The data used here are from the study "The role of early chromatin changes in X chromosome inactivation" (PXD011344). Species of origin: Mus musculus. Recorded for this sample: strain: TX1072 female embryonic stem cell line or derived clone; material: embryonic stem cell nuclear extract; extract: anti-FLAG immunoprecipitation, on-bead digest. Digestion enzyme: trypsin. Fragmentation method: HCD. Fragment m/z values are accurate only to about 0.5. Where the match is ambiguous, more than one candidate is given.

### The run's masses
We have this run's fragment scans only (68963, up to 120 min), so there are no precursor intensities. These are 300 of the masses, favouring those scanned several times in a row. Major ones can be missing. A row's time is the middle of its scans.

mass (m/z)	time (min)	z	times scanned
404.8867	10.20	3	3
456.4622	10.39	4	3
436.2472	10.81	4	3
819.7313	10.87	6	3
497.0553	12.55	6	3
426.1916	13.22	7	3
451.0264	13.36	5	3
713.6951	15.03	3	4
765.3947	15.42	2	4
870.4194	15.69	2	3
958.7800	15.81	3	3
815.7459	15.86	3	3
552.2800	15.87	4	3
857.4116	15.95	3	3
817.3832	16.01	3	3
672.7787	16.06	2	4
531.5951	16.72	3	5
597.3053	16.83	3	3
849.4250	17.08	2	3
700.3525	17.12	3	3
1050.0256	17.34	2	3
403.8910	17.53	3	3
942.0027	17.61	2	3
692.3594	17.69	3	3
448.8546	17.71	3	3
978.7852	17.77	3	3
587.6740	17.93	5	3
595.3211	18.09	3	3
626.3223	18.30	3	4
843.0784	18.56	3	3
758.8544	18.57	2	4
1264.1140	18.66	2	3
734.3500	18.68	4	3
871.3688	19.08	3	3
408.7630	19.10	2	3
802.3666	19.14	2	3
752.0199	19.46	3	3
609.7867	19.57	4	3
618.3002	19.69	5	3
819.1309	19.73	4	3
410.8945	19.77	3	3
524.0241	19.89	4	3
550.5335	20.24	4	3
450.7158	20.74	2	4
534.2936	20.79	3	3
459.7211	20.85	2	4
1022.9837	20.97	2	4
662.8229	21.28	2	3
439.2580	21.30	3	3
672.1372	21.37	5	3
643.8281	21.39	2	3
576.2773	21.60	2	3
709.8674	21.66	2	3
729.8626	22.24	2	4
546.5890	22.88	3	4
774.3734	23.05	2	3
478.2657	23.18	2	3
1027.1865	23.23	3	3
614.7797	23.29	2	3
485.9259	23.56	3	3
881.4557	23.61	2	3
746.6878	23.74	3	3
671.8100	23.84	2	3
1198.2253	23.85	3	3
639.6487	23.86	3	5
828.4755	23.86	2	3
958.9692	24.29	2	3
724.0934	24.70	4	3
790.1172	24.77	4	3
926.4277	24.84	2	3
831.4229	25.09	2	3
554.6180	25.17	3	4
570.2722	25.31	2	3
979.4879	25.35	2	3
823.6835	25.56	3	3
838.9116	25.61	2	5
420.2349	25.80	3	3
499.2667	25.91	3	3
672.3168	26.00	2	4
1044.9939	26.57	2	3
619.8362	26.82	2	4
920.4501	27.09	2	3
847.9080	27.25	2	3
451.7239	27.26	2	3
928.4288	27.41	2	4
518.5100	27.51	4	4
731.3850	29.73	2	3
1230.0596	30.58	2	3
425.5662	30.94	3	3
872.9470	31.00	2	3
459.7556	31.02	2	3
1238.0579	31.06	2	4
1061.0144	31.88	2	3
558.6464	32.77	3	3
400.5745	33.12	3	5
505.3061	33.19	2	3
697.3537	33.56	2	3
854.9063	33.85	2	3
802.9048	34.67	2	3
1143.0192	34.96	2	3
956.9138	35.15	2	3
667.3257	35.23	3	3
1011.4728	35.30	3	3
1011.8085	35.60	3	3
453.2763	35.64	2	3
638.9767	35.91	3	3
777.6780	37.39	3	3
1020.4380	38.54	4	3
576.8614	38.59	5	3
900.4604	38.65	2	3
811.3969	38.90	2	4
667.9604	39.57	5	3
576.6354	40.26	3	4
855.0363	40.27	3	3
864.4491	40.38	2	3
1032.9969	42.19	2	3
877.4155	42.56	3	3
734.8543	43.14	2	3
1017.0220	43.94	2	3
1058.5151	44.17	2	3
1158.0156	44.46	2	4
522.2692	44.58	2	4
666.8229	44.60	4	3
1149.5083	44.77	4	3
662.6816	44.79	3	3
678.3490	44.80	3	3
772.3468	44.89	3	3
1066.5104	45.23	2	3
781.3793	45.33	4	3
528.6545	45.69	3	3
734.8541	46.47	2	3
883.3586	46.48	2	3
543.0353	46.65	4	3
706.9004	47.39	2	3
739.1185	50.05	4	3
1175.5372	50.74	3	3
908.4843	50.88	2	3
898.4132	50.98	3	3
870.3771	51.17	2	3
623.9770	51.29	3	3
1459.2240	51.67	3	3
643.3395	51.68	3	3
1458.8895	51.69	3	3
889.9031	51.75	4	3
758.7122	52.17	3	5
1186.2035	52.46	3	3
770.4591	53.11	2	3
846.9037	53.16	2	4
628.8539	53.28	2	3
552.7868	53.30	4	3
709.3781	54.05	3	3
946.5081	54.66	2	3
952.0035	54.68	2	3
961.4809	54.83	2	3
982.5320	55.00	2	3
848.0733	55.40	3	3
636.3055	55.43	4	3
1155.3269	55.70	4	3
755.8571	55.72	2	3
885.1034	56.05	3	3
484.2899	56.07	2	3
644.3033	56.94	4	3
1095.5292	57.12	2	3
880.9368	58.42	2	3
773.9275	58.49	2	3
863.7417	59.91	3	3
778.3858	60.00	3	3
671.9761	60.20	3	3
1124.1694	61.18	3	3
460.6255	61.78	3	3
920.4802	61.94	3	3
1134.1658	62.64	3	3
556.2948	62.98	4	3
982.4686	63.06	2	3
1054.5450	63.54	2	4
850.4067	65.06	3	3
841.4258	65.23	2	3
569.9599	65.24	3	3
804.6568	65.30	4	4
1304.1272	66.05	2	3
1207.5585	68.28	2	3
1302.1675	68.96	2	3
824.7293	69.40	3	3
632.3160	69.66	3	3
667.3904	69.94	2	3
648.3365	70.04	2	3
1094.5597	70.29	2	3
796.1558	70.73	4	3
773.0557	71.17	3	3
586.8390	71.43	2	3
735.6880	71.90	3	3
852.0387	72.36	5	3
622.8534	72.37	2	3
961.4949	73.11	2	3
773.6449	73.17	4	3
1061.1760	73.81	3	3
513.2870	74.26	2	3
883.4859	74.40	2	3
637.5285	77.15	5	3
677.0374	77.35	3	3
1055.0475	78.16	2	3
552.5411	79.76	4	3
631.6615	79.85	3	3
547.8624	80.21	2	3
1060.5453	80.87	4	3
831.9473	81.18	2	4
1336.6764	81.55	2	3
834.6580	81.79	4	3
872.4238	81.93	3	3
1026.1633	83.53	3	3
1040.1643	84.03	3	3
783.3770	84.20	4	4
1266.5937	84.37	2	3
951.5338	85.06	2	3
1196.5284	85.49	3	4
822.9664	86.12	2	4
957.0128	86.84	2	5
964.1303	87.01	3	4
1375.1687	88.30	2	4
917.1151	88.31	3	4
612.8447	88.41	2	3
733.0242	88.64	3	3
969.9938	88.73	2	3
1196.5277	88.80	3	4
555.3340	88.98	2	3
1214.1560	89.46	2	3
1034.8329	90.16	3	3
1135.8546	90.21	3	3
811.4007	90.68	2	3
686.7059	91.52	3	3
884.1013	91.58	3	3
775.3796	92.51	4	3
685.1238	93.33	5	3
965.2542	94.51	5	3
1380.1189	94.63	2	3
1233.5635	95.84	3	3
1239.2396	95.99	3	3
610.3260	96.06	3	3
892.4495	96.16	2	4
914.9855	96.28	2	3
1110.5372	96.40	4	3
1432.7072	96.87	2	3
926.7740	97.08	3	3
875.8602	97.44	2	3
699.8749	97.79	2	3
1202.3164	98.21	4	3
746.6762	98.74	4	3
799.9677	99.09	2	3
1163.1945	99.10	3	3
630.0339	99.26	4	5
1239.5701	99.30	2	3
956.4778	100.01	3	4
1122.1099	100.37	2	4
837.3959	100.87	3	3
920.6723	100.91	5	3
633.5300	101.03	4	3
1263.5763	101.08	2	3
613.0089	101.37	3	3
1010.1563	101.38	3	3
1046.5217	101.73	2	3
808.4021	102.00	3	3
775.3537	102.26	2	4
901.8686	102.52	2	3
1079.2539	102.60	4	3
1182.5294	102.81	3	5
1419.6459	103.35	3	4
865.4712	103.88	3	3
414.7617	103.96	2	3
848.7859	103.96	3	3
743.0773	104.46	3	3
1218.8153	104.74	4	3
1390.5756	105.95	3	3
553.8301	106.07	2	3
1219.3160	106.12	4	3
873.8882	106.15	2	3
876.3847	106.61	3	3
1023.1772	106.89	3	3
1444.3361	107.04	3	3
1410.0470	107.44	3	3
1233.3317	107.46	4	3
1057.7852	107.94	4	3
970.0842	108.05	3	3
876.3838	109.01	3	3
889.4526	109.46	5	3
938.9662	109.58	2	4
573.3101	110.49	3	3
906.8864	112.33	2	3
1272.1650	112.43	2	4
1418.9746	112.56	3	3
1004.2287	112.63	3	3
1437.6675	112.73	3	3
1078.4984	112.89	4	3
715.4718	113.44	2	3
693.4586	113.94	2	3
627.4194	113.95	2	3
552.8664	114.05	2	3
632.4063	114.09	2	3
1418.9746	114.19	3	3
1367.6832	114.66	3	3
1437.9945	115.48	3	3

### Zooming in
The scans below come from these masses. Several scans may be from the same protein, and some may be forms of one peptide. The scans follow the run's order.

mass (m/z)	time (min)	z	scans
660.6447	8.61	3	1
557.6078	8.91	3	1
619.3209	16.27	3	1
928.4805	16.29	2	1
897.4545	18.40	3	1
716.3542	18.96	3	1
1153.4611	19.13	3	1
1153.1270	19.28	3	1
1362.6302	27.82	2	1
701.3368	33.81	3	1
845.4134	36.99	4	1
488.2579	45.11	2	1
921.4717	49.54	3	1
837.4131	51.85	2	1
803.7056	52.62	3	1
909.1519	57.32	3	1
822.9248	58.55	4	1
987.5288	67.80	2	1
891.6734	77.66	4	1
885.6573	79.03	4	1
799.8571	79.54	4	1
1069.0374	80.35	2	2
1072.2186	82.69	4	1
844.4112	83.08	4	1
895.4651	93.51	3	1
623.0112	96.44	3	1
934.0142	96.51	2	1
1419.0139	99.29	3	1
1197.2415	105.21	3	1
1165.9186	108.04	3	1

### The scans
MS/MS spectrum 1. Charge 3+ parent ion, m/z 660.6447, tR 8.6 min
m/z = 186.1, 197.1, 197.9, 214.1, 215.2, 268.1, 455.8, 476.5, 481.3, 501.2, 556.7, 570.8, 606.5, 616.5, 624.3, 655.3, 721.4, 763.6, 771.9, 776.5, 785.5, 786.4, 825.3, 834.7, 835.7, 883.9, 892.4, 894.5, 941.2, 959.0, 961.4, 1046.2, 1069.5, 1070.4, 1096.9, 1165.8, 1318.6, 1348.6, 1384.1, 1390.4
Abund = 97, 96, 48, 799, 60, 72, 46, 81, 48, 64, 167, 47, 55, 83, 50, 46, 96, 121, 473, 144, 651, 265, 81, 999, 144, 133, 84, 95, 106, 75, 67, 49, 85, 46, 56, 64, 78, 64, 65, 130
Sequence: VNVPEESRNGETS(+79.97)PRTK
Conf.: 85%
Other candidates: VNVPEESRNGET(+79.97)SPRTK (5%)
Marked peaks for the leading candidate: 186.1 a2; 197.1 b2-17; 214.1 b2; 481.3 y12^3; 501.2 y4; 556.7 y14^3; 606.5 b11^2; 721.4 y12^2; 785.5 y14-98^2 or y13^2; 825.3 y14-18^2; 834.7 y14^2; 883.9 y15^2; 892.4 y16-98^2; 941.2 y16^2; 1069.5 y9; 1070.4 y9 13C

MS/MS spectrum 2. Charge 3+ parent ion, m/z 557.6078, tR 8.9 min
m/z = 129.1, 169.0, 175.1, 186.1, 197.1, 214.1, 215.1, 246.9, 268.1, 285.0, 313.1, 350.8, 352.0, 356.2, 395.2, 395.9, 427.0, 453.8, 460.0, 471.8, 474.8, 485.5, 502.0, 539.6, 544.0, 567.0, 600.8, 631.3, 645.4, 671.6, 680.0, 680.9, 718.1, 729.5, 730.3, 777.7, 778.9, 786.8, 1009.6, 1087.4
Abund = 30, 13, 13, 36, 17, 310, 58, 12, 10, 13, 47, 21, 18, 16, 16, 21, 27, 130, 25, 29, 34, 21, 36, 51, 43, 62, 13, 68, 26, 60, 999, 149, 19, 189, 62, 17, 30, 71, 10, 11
Relative to scan 1, the neutral mass is about 309.11 Da lighter. The peaks in common include scan 1's b2. Shifted by that mass, divided by the ion's charge: that scan's y12^2 to 567.0 (y10^2 here), y14^2 to 680.0 (y12^2 here), y14^3 to 453.8 (y12^3 here), y15^2 to 729.5 (y13^2 here).
Sequence: VNVPEESRNGETSPR
Conf.: 99%
Marked peaks: 186.1 a2; 214.1 b2; 313.1 b3; 453.8 y12^3; 567.0 y10^2; 631.3 y11^2; 680.0 y12^2; 729.5 y13^2

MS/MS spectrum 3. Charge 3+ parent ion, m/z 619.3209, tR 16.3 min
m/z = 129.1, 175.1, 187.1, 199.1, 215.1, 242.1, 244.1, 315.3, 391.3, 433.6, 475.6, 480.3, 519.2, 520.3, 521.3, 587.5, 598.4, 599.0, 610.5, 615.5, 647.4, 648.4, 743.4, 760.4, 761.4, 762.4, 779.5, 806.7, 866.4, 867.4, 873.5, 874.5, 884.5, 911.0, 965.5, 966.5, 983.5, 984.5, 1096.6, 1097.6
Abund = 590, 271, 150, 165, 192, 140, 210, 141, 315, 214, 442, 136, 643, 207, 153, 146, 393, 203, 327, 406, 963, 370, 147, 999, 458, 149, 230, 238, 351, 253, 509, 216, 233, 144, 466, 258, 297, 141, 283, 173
Sequence: ITHQESTSVLLQQSER
Conf.: 99%
Marked peaks: 175.1 y1; 187.1 a2; 215.1 b2; 391.3 y3; 480.3 b4; 519.2 y4; 520.3 y4 13C; 615.5 y11-18^2; 647.4 y5; 648.4 y5 13C; 743.4 y6-17; 760.4 y6; 761.4 y6 13C; 866.4 b8-18; 873.5 y7; 874.5 y7 13C; 884.5 b8; 965.5 b9-18; 966.5 b9-18 13C; 983.5 b9; 984.5 b9 13C; 1096.6 b10; 1097.6 b10 13C

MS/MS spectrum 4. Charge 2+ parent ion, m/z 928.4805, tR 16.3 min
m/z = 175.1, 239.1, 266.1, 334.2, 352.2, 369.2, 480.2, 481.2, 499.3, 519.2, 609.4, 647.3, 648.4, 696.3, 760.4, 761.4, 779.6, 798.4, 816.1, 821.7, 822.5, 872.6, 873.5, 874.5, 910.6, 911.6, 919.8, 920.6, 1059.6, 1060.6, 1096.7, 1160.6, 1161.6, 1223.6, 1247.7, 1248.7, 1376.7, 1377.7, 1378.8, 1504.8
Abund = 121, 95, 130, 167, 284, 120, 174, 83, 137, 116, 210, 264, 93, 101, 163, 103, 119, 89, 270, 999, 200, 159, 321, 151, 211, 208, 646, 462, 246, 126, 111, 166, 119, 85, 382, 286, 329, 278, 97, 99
The same neutral mass as scan 3, in a different charge state and at about the same time. Recurring here: scan 3's b4, b10, y1, y4, y5, y6 and y7.
Sequence: ITHQESTSVLLQQSER
Conf.: 99%
Marked peaks: 175.1 y1; 334.2 b3-18; 352.2 b3; 480.2 b4; 519.2 y4; 609.4 b5; 647.3 y5; 648.4 y5 13C; 696.3 b6; 760.4 y6; 761.4 y6 13C; 821.7 y14^2; 873.5 y7; 874.5 y7 13C; 919.8 p-18^2; 1059.6 y9; 1060.6 y9 13C; 1096.7 b10; 1160.6 y10; 1161.6 y10 13C; 1247.7 y11; 1248.7 y11 13C; 1376.7 y12; 1377.7 y12 13C; 1504.8 y13

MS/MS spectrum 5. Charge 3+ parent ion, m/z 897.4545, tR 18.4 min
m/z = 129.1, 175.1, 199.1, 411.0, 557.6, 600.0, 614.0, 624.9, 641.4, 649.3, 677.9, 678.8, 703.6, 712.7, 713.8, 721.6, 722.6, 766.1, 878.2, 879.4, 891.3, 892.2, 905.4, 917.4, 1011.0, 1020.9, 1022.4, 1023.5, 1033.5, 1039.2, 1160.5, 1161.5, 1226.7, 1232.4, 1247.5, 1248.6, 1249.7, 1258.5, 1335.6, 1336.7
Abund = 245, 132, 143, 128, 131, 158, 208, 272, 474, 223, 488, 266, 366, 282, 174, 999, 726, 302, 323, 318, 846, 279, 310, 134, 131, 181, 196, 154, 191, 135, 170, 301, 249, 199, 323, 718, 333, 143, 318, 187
Sequence: TALM(+15.99)HACAGGGGAAVASLLLAHGADPSVR
Conf.: 90%
Marked peaks: 175.1 y1; 557.6 b13^2; 624.9 y12^2; 641.4 b6; 677.9 b16^2 or y23-18^3; 703.6 y14^2; 712.7 b17-18^2; 721.6 b17^2; 1022.4 y10; 1023.5 y10 13C; 1248.6 y12; 1249.7 y12 13C; 1258.5 b28^2; 1335.6 y13; 1336.7 y13 13C

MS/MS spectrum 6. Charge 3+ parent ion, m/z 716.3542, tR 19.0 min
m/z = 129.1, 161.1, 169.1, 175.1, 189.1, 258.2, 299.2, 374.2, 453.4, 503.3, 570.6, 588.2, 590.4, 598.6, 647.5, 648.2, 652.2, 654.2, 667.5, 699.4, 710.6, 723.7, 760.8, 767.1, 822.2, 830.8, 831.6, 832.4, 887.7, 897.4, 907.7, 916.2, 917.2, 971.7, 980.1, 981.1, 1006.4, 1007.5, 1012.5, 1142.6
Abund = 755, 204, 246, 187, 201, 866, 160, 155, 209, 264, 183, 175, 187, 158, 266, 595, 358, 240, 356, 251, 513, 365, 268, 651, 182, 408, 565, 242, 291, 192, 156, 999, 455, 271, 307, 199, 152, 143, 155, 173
Sequence: TSQGLQTEQRADLECTKPAA
Conf.: 99%
Marked peaks: 161.1 y2; 189.1 b2; 258.2 y3; 374.2 b4; 588.2 y11^2; 590.4 y6; 652.2 y12^2; 699.4 b7-17; 710.6 p-18^3; 767.1 y14^2; 830.8 y15^2 or b15^2; 887.7 y16^2; 916.2 y17^2; 980.1 y18^2

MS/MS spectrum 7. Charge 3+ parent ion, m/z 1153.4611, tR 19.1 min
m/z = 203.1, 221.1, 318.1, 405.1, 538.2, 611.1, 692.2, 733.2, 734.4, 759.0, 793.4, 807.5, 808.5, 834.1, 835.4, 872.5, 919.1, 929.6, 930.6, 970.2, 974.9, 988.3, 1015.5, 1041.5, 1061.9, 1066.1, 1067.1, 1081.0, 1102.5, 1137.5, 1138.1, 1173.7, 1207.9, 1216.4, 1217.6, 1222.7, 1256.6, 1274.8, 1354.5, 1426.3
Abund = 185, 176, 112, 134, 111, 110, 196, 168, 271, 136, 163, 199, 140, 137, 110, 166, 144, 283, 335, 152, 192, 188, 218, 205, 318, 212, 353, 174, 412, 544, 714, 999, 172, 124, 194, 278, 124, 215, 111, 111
Sequence: SRSASPFPSGSEHSAQEDGSEAAASDSSEADSDSD with an M+1 precursor
Conf.: 80%
Other candidates: SRSASPFPSGSEHSAQ(+0.98)EDGSEAAASDSSEADSDSD (5%)
Marked peaks for the leading candidate: 221.1 y2; 538.2 y5; 807.5 b16^2 or y8-18; 929.6 b18^2; 1061.9 b11; 1066.1 b21^2; 1173.7 b12-17; 1216.4 b25^2; 1256.6 y13

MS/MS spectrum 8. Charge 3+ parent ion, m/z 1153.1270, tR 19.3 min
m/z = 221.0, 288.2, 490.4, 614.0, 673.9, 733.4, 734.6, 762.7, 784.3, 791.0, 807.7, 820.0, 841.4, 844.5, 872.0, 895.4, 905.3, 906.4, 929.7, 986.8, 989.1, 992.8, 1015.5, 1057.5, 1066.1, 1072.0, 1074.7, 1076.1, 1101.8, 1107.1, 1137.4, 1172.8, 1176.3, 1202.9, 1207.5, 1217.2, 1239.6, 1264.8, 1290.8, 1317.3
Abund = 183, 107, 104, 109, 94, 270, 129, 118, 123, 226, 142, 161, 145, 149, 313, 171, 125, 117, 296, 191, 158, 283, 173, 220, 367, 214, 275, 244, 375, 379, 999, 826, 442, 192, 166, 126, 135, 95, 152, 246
Sequence: SRSASPFPSGSEHSAQEDGSEAAASDSSEADSDSD
Conf.: 90%
Marked peaks: 221.0 y2; 733.4 b7; 734.6 b7 13C; 807.7 b16^2; 872.0 b17^2; 929.7 b18^2; 1066.1 b21^2; 1101.8 b22^2; 1137.4 b23^2; 1172.8 b24^2; 1207.5 b25-17^2 or b25-18^2; 1264.8 b26-18^2; 1317.3 b27^2

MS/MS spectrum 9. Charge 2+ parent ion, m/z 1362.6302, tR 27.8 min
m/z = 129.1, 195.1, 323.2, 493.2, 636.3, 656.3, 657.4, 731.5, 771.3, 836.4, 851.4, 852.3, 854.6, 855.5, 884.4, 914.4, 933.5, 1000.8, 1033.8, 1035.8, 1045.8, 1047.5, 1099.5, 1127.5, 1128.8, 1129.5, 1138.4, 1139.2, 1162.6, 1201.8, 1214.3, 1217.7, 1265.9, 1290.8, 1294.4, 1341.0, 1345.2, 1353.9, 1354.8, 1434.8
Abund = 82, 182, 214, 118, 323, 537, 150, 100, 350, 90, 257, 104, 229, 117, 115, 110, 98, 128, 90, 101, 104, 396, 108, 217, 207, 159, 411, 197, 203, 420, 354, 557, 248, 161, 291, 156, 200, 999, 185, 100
Sequence: HGKPTDNTPATWKQDYIDYSDSGK
Conf.: 99%
Marked peaks: 129.1 y1-18; 195.1 b2; 323.2 b3; 493.2 y5; 636.3 b6; 656.3 y6; 657.4 y6 13C; 771.3 y7; 851.4 b8; 852.3 b8 13C; 884.4 y8; 1047.5 y9; 1162.6 y10; 1201.8 y21^2; 1217.7 b21^2; 1265.9 y22^2; 1294.4 y23^2; 1353.9 p-18^2; 1434.8 b13

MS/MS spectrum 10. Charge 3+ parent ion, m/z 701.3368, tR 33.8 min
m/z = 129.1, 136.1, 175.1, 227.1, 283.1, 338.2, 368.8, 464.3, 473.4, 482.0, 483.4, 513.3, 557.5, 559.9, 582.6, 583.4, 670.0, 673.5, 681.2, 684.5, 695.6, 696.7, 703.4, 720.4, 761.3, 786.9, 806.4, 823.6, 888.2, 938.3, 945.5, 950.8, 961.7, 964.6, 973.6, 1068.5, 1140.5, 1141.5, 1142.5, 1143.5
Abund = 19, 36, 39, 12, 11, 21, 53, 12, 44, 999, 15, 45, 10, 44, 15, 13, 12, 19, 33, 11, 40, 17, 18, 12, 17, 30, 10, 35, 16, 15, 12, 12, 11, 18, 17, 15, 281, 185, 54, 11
Sequence: YFDRINESDPEYLRER
Conf.: 90%
Marked peaks: 175.1 y1; 368.8 y5^2; 482.0 y7^2; 513.3 b8^2; 559.9 y13^3; 1140.5 b9; 1141.5 b9 13C

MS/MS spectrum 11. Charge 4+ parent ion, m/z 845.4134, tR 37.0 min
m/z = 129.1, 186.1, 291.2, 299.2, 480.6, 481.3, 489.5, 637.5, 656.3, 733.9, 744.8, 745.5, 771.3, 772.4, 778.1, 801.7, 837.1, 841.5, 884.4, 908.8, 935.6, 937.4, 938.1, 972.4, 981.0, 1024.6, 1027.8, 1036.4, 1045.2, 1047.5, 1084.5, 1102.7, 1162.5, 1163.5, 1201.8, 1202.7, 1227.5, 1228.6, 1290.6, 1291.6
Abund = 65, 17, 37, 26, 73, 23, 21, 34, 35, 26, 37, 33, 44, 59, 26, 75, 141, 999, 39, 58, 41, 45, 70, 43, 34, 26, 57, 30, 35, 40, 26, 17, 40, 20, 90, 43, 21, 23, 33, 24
Relative to scan 9, this peptide measures about 654.38 Da heavier. Shared peaks include scan 9's y6, y7, y8, y9, y10 and y21^2.
Sequence: QGLLDKHGKPTDNTPATWKQDYIDYSDSGK
Conf.: 99%
Marked peaks: 129.1 y1-18; 186.1 b2; 291.2 y3; 299.2 b3; 489.5 b9^2; 656.3 y6; 771.3 y7; 837.1 b16^2; 884.4 y8; 937.4 y16^2; 981.0 b18^2; 1047.5 y9; 1162.5 y10; 1163.5 y10 13C; 1201.8 y21^2

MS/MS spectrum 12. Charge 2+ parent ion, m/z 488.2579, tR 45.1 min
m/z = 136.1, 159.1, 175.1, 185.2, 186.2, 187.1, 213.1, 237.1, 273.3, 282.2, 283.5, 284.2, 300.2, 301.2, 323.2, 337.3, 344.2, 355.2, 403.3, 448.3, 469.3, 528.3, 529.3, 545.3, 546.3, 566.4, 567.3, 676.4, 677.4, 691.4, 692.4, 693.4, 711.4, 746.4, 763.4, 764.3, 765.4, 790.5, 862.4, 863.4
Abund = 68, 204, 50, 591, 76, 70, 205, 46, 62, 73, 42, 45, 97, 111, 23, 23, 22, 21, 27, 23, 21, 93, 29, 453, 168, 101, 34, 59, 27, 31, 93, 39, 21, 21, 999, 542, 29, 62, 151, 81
Sequence: LVSMPSWR
Conf.: 99%
Marked peaks: 159.1 Imm-W; 175.1 y1; 185.2 a2; 213.1 b2; 273.3 y4^2; 282.2 b3-18; 300.2 b3; 344.2 y2-17; 403.3 a4; 448.3 y3; 528.3 b5; 529.3 b5 13C; 545.3 y4; 546.3 y4 13C; 676.4 y5; 677.4 y5 13C; 746.4 y6-17; 763.4 y6; 764.3 y6 13C; 862.4 y7; 863.4 y7 13C

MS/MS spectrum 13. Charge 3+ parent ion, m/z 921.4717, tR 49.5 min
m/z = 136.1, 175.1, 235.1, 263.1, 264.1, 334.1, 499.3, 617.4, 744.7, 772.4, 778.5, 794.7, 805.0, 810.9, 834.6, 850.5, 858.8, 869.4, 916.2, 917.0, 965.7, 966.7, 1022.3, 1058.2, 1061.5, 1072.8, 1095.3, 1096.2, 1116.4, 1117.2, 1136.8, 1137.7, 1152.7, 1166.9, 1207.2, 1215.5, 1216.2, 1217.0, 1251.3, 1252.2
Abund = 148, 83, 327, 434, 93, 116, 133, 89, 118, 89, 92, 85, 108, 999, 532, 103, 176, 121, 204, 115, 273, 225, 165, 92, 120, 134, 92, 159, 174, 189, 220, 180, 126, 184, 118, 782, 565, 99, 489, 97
Sequence: VYAPTSTLVDQHYANEEKVLVTER
Conf.: 99%
Marked peaks: 136.1 Imm-Y; 175.1 y1; 235.1 a2; 263.1 b2; 334.1 b3; 617.4 y5; 744.7 y19^3; 794.7 y13^2; 834.6 y22^3; 858.8 y14^2; 916.2 y15^2; 965.7 y16^2; 1022.3 y17^2; 1072.8 y18^2; 1116.4 y19^2; 1166.9 y20^2; 1215.5 y21^2

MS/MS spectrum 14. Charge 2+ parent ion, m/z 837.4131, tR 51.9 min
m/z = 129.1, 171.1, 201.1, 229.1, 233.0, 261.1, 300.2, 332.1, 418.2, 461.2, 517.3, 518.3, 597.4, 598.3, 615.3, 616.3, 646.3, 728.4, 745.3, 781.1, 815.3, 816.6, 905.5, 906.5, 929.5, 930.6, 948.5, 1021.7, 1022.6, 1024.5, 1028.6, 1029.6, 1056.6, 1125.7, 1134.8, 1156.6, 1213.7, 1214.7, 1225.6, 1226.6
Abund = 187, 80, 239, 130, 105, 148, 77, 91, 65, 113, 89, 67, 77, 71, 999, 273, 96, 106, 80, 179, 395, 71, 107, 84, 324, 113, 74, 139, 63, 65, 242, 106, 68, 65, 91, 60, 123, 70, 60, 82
Sequence: DICEGQVNSLPGSINK
Conf.: 99%
Marked peaks: 129.1 y1-18; 201.1 a2; 229.1 b2; 261.1 y2; 332.1 b3; 461.2 b4 or y4; 597.4 y6-18; 615.3 y6; 616.3 y6 13C; 646.3 b6; 728.4 y7; 745.3 b7; 815.3 y8; 929.5 y9; 930.6 y9 13C; 1028.6 y10; 1029.6 y10 13C; 1213.7 y12; 1214.7 y12 13C

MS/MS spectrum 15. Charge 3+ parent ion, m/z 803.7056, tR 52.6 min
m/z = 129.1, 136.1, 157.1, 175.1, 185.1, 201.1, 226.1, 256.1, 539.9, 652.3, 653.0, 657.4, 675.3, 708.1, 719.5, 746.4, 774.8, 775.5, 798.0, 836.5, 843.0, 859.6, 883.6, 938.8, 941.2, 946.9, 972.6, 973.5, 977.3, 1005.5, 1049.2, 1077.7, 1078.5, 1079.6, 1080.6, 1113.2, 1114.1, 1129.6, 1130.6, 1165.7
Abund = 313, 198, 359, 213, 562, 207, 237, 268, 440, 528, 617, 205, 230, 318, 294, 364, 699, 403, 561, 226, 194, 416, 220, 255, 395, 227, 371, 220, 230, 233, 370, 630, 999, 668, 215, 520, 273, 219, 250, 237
Sequence: SPAGSEDCDDEPPHLIALSSVNR
Conf.: 99%
Marked peaks: 157.1 a2 or y1-18; 175.1 y1; 185.1 b2; 256.1 b3; 652.3 y12^2; 657.4 y6-18; 675.3 y6; 719.5 b14^2; 746.4 y7; 774.8 y14^2 or y22^3; 798.0 p-18^3; 859.6 y8; 883.6 y16^2; 941.2 y17^2; 972.6 y9; 973.5 y9 13C; 977.3 b10; 1005.5 y18^2; 1049.2 y19^2; 1077.7 y20^2; 1113.2 y21^2

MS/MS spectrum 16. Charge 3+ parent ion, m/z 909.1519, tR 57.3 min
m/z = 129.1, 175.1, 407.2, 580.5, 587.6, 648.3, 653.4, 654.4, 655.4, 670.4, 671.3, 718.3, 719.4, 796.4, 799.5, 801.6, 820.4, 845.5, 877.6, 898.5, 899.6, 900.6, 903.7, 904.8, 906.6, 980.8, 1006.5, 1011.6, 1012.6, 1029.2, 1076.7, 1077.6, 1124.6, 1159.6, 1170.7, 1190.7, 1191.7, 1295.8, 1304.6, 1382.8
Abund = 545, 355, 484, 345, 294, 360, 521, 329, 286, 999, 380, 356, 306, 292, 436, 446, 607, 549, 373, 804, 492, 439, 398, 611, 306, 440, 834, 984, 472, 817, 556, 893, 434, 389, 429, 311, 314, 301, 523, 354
Sequence: QSQKVVPPPDPVASGNIIVTETSYAK
Conf.: 90%
Marked peaks: 129.1 y1-18; 587.6 b11^2; 653.4 b6-17; 670.4 b6; 671.3 b6 13C; 799.5 y7; 801.6 b16^2; 898.5 y8; 899.6 y8 13C; 1011.6 y9; 1012.6 y9 13C; 1076.7 b10; 1124.6 y10; 1191.7 y23^2; 1295.8 y12; 1382.8 y13

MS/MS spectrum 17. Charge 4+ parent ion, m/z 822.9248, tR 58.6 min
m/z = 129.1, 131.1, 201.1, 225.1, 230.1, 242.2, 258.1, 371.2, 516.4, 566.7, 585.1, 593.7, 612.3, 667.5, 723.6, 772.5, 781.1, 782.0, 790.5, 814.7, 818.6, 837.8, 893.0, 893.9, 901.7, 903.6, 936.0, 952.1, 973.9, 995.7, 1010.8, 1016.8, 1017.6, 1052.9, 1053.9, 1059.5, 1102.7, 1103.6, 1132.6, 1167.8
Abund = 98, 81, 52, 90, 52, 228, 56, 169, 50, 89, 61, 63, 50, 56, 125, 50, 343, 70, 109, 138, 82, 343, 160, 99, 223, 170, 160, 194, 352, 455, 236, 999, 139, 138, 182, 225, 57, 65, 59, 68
Sequence: IQELQSEKETLSTQLDLAETKAESEQLAR
Conf.: 99%
Marked peaks: 225.1 b2-17; 242.2 b2; 371.2 b3; 516.4 y9^2; 566.7 y10^2; 593.7 b10^2; 612.3 b5; 723.6 y13^2; 781.1 y14^2; 818.6 p-18^4; 837.8 y15^2; 901.7 y16^2; 903.6 y8; 936.0 y25^3; 952.1 y17^2; 973.9 y26^3; 995.7 y18^2; 1010.8 y27-18^3 or y27-17^3; 1016.8 y27^3; 1059.5 y28^3; 1102.7 y20^2; 1132.6 y10

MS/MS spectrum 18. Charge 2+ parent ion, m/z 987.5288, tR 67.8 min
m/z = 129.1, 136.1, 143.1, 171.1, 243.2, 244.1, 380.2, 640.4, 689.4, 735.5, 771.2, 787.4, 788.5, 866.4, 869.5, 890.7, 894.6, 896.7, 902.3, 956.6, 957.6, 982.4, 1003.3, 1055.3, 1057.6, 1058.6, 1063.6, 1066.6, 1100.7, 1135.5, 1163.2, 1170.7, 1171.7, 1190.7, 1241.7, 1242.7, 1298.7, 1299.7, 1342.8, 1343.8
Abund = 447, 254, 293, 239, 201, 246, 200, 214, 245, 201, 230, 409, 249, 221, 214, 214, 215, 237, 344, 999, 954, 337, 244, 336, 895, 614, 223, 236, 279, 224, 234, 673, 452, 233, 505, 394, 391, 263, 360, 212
Sequence: SSLEQSTALTPTQALGLTR
Conf.: 90%
Marked peaks: 787.4 b8-17; 788.5 b8-17 13C; 956.6 y9; 1057.6 y10; 1058.6 y10 13C; 1170.7 y11; 1171.7 y11 13C; 1241.7 y12; 1242.7 y12 13C; 1342.8 y13; 1343.8 y13 13C

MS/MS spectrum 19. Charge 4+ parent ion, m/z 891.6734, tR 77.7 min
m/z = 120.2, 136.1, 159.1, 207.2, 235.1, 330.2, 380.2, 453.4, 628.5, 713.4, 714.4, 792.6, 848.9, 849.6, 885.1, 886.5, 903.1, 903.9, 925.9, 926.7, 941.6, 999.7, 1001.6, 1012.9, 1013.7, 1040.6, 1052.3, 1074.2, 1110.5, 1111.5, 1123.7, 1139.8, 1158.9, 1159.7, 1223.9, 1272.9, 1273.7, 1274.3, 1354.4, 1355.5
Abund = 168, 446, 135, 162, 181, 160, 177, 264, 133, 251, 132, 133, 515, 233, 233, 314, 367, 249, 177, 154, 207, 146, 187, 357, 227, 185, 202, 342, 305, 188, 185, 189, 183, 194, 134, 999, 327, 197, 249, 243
Sequence: FSYESELYPTFSDIRKEDSLDVEVSASGYTK with an M+1 precursor
Conf.: 90%
Marked peaks: 120.2 Imm-F; 136.1 Imm-Y; 207.2 a2; 235.1 b2; 380.2 b3-18; 713.4 y7; 714.4 y7 13C; 848.9 y23^3; 903.1 y24^3; 941.6 y9; 1001.6 b8-18; 1012.9 y27^3; 1040.6 y10; 1110.5 y29^3; 1272.9 y23^2; 1354.4 y24^2

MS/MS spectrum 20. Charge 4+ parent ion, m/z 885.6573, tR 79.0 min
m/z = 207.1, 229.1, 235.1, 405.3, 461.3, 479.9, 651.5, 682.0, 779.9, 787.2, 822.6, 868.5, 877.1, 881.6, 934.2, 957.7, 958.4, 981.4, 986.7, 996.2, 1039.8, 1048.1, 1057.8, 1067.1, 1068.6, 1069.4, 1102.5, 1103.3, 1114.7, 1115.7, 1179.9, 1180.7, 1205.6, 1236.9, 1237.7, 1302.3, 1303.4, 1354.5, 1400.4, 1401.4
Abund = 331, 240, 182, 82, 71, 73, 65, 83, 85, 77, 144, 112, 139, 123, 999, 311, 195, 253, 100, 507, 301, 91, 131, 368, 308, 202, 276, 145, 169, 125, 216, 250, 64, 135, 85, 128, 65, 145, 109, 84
Sequence: SFTSMDAPVMIMNGKDEMHDVEDELAQRVSR with an M+1 precursor
Conf.: 95%
Marked peaks: 207.1 a2; 235.1 b2; 479.9 y8^2; 651.5 y11^2; 779.9 b21^3; 787.2 y20^3; 822.6 b22^3; 868.5 y22^3; 934.2 y24^3; 957.7 y25^3; 958.4 y8; 996.2 y26^3; 1039.8 y27^3; 1057.8 y18^2; 1067.1 b10; 1068.6 y28^3; 1102.5 y29^3; 1114.7 y19^2; 1179.9 y20^2; 1236.9 y21^2; 1302.3 y22^2; 1400.4 y24^2

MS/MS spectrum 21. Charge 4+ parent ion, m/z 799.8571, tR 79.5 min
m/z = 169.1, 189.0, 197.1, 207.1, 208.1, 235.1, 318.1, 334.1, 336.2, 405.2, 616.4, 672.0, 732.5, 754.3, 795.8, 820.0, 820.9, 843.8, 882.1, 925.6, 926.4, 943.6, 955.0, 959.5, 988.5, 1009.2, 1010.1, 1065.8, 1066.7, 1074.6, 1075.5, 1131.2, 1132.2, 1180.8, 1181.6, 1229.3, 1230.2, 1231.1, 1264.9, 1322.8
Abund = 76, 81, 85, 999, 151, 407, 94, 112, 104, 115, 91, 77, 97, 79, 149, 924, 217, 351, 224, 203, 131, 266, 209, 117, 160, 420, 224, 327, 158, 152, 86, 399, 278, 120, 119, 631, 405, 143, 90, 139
Sequence: SFTSMDAPVMIMNGKDEMHDVEDELAQR
Conf.: 99%
Marked peaks: 169.1 b3^2; 207.1 a2; 235.1 b2; 318.1 b3-18; 336.2 b3; 405.2 b4-18; 616.4 y5; 672.0 y11^2; 754.3 y19^3; 795.8 p-18^4; 820.0 y21^3; 843.8 y22^3; 882.1 y23^3; 925.6 y24^3; 943.6 y16^2; 959.5 y8; 988.5 y26^3; 1009.2 y17^2; 1065.8 y18^2; 1074.6 y9; 1075.5 y9 13C; 1131.2 y19^2; 1180.8 y20^2 or b11; 1229.3 y21^2; 1264.9 y22^2

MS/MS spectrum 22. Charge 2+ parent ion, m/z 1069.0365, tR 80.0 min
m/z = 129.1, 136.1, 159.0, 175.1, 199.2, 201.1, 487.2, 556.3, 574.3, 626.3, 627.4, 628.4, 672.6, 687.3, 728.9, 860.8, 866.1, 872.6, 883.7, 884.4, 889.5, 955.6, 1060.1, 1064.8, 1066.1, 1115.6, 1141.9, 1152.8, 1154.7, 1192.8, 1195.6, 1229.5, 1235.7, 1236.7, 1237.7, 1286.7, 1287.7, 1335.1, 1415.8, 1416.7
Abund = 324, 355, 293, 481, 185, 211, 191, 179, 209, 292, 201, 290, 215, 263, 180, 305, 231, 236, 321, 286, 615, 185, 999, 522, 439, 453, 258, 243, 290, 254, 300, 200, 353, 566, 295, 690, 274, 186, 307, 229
Sequence: QYETSLEGNLINQDIMLR
Conf.: 90%
Marked peaks: 136.1 Imm-Y; 175.1 y1; 889.5 y7; 1060.1 p-18^2; 1115.6 y9; 1286.7 y11; 1287.7 y11 13C; 1415.8 y12; 1416.7 y12 13C

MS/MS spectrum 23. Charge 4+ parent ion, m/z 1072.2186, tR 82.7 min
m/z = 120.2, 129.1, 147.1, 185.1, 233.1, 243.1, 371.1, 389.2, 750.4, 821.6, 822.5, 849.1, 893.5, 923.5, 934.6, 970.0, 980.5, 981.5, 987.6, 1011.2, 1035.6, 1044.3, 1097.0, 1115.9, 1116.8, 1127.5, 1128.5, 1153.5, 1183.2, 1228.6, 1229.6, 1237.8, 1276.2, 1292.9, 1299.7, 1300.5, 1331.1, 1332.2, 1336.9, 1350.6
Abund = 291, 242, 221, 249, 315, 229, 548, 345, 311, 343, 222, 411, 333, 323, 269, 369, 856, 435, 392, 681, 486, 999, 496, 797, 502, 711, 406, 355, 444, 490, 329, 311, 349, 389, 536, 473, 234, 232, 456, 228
Sequence: EMQADDELLHPVGPDDKITETEEDSDFTFSDEEMLEK with an M+1 precursor
Conf.: 90%
Marked peaks: 120.2 Imm-F; 129.1 y1-18; 147.1 y1; 233.1 a2; 243.1 b2-18; 371.1 b3-18; 389.2 b3 or y3; 893.5 y7; 970.0 y25^3; 980.5 y8; 981.5 y8 13C; 1127.5 y9; 1128.5 y9 13C; 1228.6 y10; 1229.6 y10 13C; 1237.8 y32^3; 1276.2 y33^3; 1299.7 y34^3 or b34^3; 1350.6 a12

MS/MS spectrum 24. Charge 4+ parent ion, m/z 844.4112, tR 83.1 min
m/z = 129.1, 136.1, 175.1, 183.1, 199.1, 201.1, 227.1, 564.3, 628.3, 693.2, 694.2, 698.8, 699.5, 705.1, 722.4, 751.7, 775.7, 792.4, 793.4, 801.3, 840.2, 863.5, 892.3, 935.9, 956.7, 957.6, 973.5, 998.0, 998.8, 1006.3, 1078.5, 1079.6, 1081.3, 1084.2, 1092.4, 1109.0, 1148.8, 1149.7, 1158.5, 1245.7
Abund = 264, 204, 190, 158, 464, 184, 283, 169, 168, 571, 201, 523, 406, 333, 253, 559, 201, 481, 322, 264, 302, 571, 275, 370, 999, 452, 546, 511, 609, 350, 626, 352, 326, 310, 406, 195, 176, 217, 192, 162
Sequence: QIKDGGLPEESAHVSSFEVTALSQAVEEMER with an M+1 precursor
Conf.: 90%
Marked peaks: 175.1 y1; 564.3 y4; 693.2 y5; 694.2 y5 13C; 722.4 b14-18^2 or b21-18^3; 792.4 y6; 863.5 y7; 892.3 b17^2; 956.7 b18^2; 1006.3 b19^2 or y18^2; 1078.5 y9; 1079.6 y9 13C; 1092.4 b21^2; 1148.8 b22^2; 1245.7 y11-17

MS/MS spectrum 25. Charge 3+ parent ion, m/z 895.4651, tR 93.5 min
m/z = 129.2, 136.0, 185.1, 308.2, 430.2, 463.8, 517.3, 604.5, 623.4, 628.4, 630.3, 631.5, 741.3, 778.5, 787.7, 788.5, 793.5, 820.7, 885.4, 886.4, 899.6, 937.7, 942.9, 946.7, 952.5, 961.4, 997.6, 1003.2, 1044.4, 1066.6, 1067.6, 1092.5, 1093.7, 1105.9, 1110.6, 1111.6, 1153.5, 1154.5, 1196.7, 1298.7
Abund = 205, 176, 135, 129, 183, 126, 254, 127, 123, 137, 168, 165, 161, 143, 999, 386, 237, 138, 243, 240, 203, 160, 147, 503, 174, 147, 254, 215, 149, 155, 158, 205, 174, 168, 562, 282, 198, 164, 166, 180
Sequence: TPPVGMSGQAALPPLLSDSAYLSPSAR with an M+1 precursor
Conf.: 90%
Marked peaks: 136.0 Imm-Y; 430.2 y4; 463.8 b10^2; 517.3 y5; 604.5 b13^2; 630.3 y6; 778.5 y15-18^2; 787.7 y15^2; 793.5 y7; 997.6 b11; 1066.6 y10; 1092.5 b12-18; 1093.7 b12-18 13C; 1110.6 b12; 1111.6 b12 13C; 1153.5 y11; 1154.5 y11 13C

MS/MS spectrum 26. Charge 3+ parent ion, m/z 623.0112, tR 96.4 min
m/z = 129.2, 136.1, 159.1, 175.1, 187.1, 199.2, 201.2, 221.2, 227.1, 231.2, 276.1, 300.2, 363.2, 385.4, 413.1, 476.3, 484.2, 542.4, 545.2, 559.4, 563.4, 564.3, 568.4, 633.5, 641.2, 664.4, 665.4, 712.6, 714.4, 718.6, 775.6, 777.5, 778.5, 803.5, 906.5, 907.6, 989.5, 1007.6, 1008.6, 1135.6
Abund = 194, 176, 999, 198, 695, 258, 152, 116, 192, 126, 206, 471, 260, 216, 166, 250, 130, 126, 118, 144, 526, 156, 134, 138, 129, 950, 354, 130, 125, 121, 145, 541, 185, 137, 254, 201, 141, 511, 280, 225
Sequence: SVLLATFQTELTSLSTR
Conf.: 99%
Marked peaks: 159.1 a2; 175.1 y1; 187.1 b2; 276.1 y2; 300.2 b3; 363.2 y3; 476.3 y4; 484.2 b5; 559.4 y10-18^2; 563.4 y5; 564.3 y5 13C; 568.4 y10^2; 664.4 y6; 665.4 y6 13C; 714.4 b7-18; 775.6 y14-18^2; 777.5 y7; 778.5 y7 13C; 906.5 y8; 989.5 y9-18; 1007.6 y9; 1008.6 y9 13C; 1135.6 y10

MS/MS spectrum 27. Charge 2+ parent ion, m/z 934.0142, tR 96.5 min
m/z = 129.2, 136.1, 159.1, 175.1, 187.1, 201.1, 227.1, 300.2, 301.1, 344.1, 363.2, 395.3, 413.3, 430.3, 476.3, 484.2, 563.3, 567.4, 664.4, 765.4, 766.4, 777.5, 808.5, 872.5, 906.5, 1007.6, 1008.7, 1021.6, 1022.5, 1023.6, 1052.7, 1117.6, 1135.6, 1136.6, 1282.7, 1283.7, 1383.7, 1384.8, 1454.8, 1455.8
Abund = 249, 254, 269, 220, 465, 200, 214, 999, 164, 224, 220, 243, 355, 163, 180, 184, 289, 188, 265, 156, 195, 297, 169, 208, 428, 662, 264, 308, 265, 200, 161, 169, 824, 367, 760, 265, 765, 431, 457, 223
Same neutral mass as scan 26, in a different charge state and at about the same time. The peaks in common include scan 26's y3, y4, y5, y6, y7, y8, y9 and y10.
Sequence: SVLLATFQTELTSLSTR
Conf.: 99%
Marked peaks: 159.1 a2; 175.1 y1; 187.1 b2; 300.2 b3; 363.2 y3; 395.3 b4-18; 413.3 b4; 476.3 y4; 484.2 b5; 563.3 y5; 567.4 b6-18; 664.4 y6; 777.5 y7; 906.5 y8; 1007.6 y9; 1008.7 y9 13C; 1117.6 y10-18; 1135.6 y10; 1136.6 y10 13C; 1282.7 y11; 1283.7 y11 13C; 1383.7 y12; 1384.8 y12 13C; 1454.8 y13; 1455.8 y13 13C

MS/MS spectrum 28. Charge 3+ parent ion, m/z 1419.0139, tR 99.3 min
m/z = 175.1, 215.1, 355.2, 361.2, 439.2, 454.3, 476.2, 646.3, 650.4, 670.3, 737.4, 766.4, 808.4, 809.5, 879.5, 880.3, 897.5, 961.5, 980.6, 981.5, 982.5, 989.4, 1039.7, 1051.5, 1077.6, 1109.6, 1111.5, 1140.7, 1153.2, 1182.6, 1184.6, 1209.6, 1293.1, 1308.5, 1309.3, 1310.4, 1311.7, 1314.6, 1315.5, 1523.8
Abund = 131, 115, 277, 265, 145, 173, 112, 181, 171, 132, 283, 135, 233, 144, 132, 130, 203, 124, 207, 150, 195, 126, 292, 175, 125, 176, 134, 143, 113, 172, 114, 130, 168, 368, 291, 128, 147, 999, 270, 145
Sequence: VDVPAADLSDQVPDTDSETRIILQGSPVVQM(+15.99)AEDAVDGER with an M+1 precursor
Conf.: 65%
Other candidates: VDVPAADLSDQVPDTDSETRIILQ(+0.98)GSPVVQM(+15.99)AEDAVDGER (10%)
Marked peaks for the leading candidate: 175.1 y1; 215.1 b2; 361.2 y3; 454.3 a5; 476.2 y4; 646.3 y6; 650.4 b7-18; 766.4 y14^2; 961.5 y9; 1111.5 b11; 1182.6 a12; 1308.5 y24^2; 1314.6 y37^3; 1523.8 b15

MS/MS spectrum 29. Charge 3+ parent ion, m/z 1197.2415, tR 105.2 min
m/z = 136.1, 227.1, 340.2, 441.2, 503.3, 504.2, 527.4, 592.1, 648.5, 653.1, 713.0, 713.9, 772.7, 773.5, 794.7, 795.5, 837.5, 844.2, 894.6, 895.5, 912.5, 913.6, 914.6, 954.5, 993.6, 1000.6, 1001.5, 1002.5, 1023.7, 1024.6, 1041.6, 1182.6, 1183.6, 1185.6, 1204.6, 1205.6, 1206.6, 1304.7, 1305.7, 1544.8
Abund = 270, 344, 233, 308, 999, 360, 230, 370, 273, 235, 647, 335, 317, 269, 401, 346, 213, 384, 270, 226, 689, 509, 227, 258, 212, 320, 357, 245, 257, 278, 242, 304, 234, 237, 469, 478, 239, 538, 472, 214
Sequence: SRGSDPPAADVEIEYVTEEPEIYEPNFIFFK with an M+1 precursor
Conf.: 85%
Marked peaks: 136.1 Imm-Y; 227.1 b2-17; 340.2 b7-18^2; 441.2 y3; 503.3 b5; 504.2 b5 13C; 527.4 b11^2; 592.1 b12^2; 648.5 b13^2; 713.0 b14^2; 772.7 y12^2; 794.7 b15^2; 844.2 b16^2; 894.6 b17^2; 912.5 y7; 913.6 y7 13C; 954.5 b10; 1001.5 y16^2; 1023.7 b19^2; 1024.6 y8-17; 1041.6 y8; 1182.6 b12; 1183.6 b12 13C; 1204.6 y9

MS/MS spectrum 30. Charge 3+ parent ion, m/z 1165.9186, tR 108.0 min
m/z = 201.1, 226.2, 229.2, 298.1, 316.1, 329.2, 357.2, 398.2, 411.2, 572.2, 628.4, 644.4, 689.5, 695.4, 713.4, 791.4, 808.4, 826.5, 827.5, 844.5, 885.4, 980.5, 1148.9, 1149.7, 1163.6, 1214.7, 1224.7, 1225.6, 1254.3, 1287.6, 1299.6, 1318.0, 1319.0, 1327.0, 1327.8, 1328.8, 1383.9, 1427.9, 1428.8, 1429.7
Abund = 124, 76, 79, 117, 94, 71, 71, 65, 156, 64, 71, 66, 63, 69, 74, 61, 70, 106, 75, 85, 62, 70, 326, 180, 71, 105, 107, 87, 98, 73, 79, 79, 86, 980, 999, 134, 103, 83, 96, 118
Sequence: DLSLQSSLPQMPMTQMAAHPPVANGVLEYLEK
Conf.: 60%
Marked peaks: 201.1 a2; 229.2 b2; 298.1 b3-18; 316.1 b3; 411.2 b4-18; 644.4 b6; 713.4 b7-18; 826.5 b8-18; 844.5 b8; 980.5 y27^3; 1148.9 y21^2; 1327.0 y24^2; 1428.8 y13

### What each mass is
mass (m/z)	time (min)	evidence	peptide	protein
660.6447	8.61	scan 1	VNVPEESRNGETS(+79.97)PRTK (site uncertain)	Add3
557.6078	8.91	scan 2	VNVPEESRNGETSPR	Add3
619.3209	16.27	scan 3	ITHQESTSVLLQQSER	Dsg2
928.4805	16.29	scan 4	ITHQESTSVLLQQSER	Dsg2
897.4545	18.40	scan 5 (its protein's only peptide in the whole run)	TALM(+15.99)HACAGGGGAAVASLLLAHGADPSVR	Ankrd34a (rests on one peptide)
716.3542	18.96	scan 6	TSQGLQTEQRADLECTKPAA	C3
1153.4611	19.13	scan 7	SRSASPFPSGSEHSAQEDGSEAAASDSSEADSDSD with an M+1 precursor (uncertain)	Paf1
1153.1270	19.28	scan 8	SRSASPFPSGSEHSAQEDGSEAAASDSSEADSDSD	Paf1
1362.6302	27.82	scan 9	HGKPTDNTPATWKQDYIDYSDSGK	Dkc1
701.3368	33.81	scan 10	YFDRINESDPEYLRER	Add3
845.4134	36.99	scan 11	QGLLDKHGKPTDNTPATWKQDYIDYSDSGK	Dkc1
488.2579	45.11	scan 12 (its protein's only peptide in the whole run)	LVSMPSWR	Macf1 (rests on one peptide)
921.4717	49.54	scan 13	VYAPTSTLVDQHYANEEKVLVTER	Dsg2
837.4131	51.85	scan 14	DICEGQVNSLPGSINK	C3
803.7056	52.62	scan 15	SPAGSEDCDDEPPHLIALSSVNR	Riok2
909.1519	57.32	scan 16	QSQKVVPPPDPVASGNIIVTETSYAK	Dsg2
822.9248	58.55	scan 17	IQELQSEKETLSTQLDLAETKAESEQLAR	Rock1
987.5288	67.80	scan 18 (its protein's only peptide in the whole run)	SSLEQSTALTPTQALGLTR	Kif26a (rests on one peptide)
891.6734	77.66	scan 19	FSYESELYPTFSDIRKEDSLDVEVSASGYTK with an M+1 precursor	Riok2
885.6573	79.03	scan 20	SFTSMDAPVMIMNGKDEMHDVEDELAQRVSR with an M+1 precursor	Add3
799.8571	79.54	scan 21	SFTSMDAPVMIMNGKDEMHDVEDELAQR	Add3
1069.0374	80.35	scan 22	QYETSLEGNLINQDIMLR	Ptpn13
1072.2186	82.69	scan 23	EMQADDELLHPVGPDDKITETEEDSDFTFSDEEMLEK with an M+1 precursor	Riok2
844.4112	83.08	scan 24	QIKDGGLPEESAHVSSFEVTALSQAVEEMER with an M+1 precursor	Riok2
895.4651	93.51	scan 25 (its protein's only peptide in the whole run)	TPPVGMSGQAALPPLLSDSAYLSPSAR with an M+1 precursor	Kif26a (rests on one peptide)
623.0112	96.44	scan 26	SVLLATFQTELTSLSTR	Akap9
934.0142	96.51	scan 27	SVLLATFQTELTSLSTR	Akap9
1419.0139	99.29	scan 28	VDVPAADLSDQVPDTDSETRIILQGSPVVQM(+15.99)AEDAVDGER with an M+1 precursor (uncertain)	C3, if the peptide is right
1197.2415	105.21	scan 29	SRGSDPPAADVEIEYVTEEPEIYEPNFIFFK with an M+1 precursor	Sf3b2
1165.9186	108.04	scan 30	DLSLQSSLPQMPMTQMAAHPPVANGVLEYLEK (uncertain)	Ildr1, if the peptide is right

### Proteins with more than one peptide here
- Scans 1, 2, 10, 20 and 21: 5 peptides of Gamma-adducin (Add3, Q9QYB5). These scans cover residues 24-39, 449-465 and 618-648 of its 706 residues.
- Scans 3, 4, 13 and 16: 3 peptides of Desmoglein-2 (Dsg2, O55111). These scans cover residues 551-566, 920-945 and 970-993 of its 1122 residues.
- Scans 6 and 14: 2 peptides of Complement C3 (C3, P01027). These scans cover residues 647-666 and 1156-1171 of its 1663 residues. Scan 28 may belong here too.
- Scans 9 and 11: 2 peptides of H/ACA ribonucleoprotein complex subunit DKC1 (Dkc1, Q9ESX5). These scans cover residues 395-424 of its 509 residues.
- Scans 15, 19, 23 and 24: 4 peptides of Serine/threonine-protein kinase RIO2 (Riok2, Q9CQS5). These scans cover residues 277-344, 375-405 and 433-455 of its 547 residues.
- Scans 18 and 25: 2 peptides of Kinesin-like protein KIF26A (Kif26a, Q52KG5). These scans cover residues 971-997 and 1364-1382 of its 1881 residues.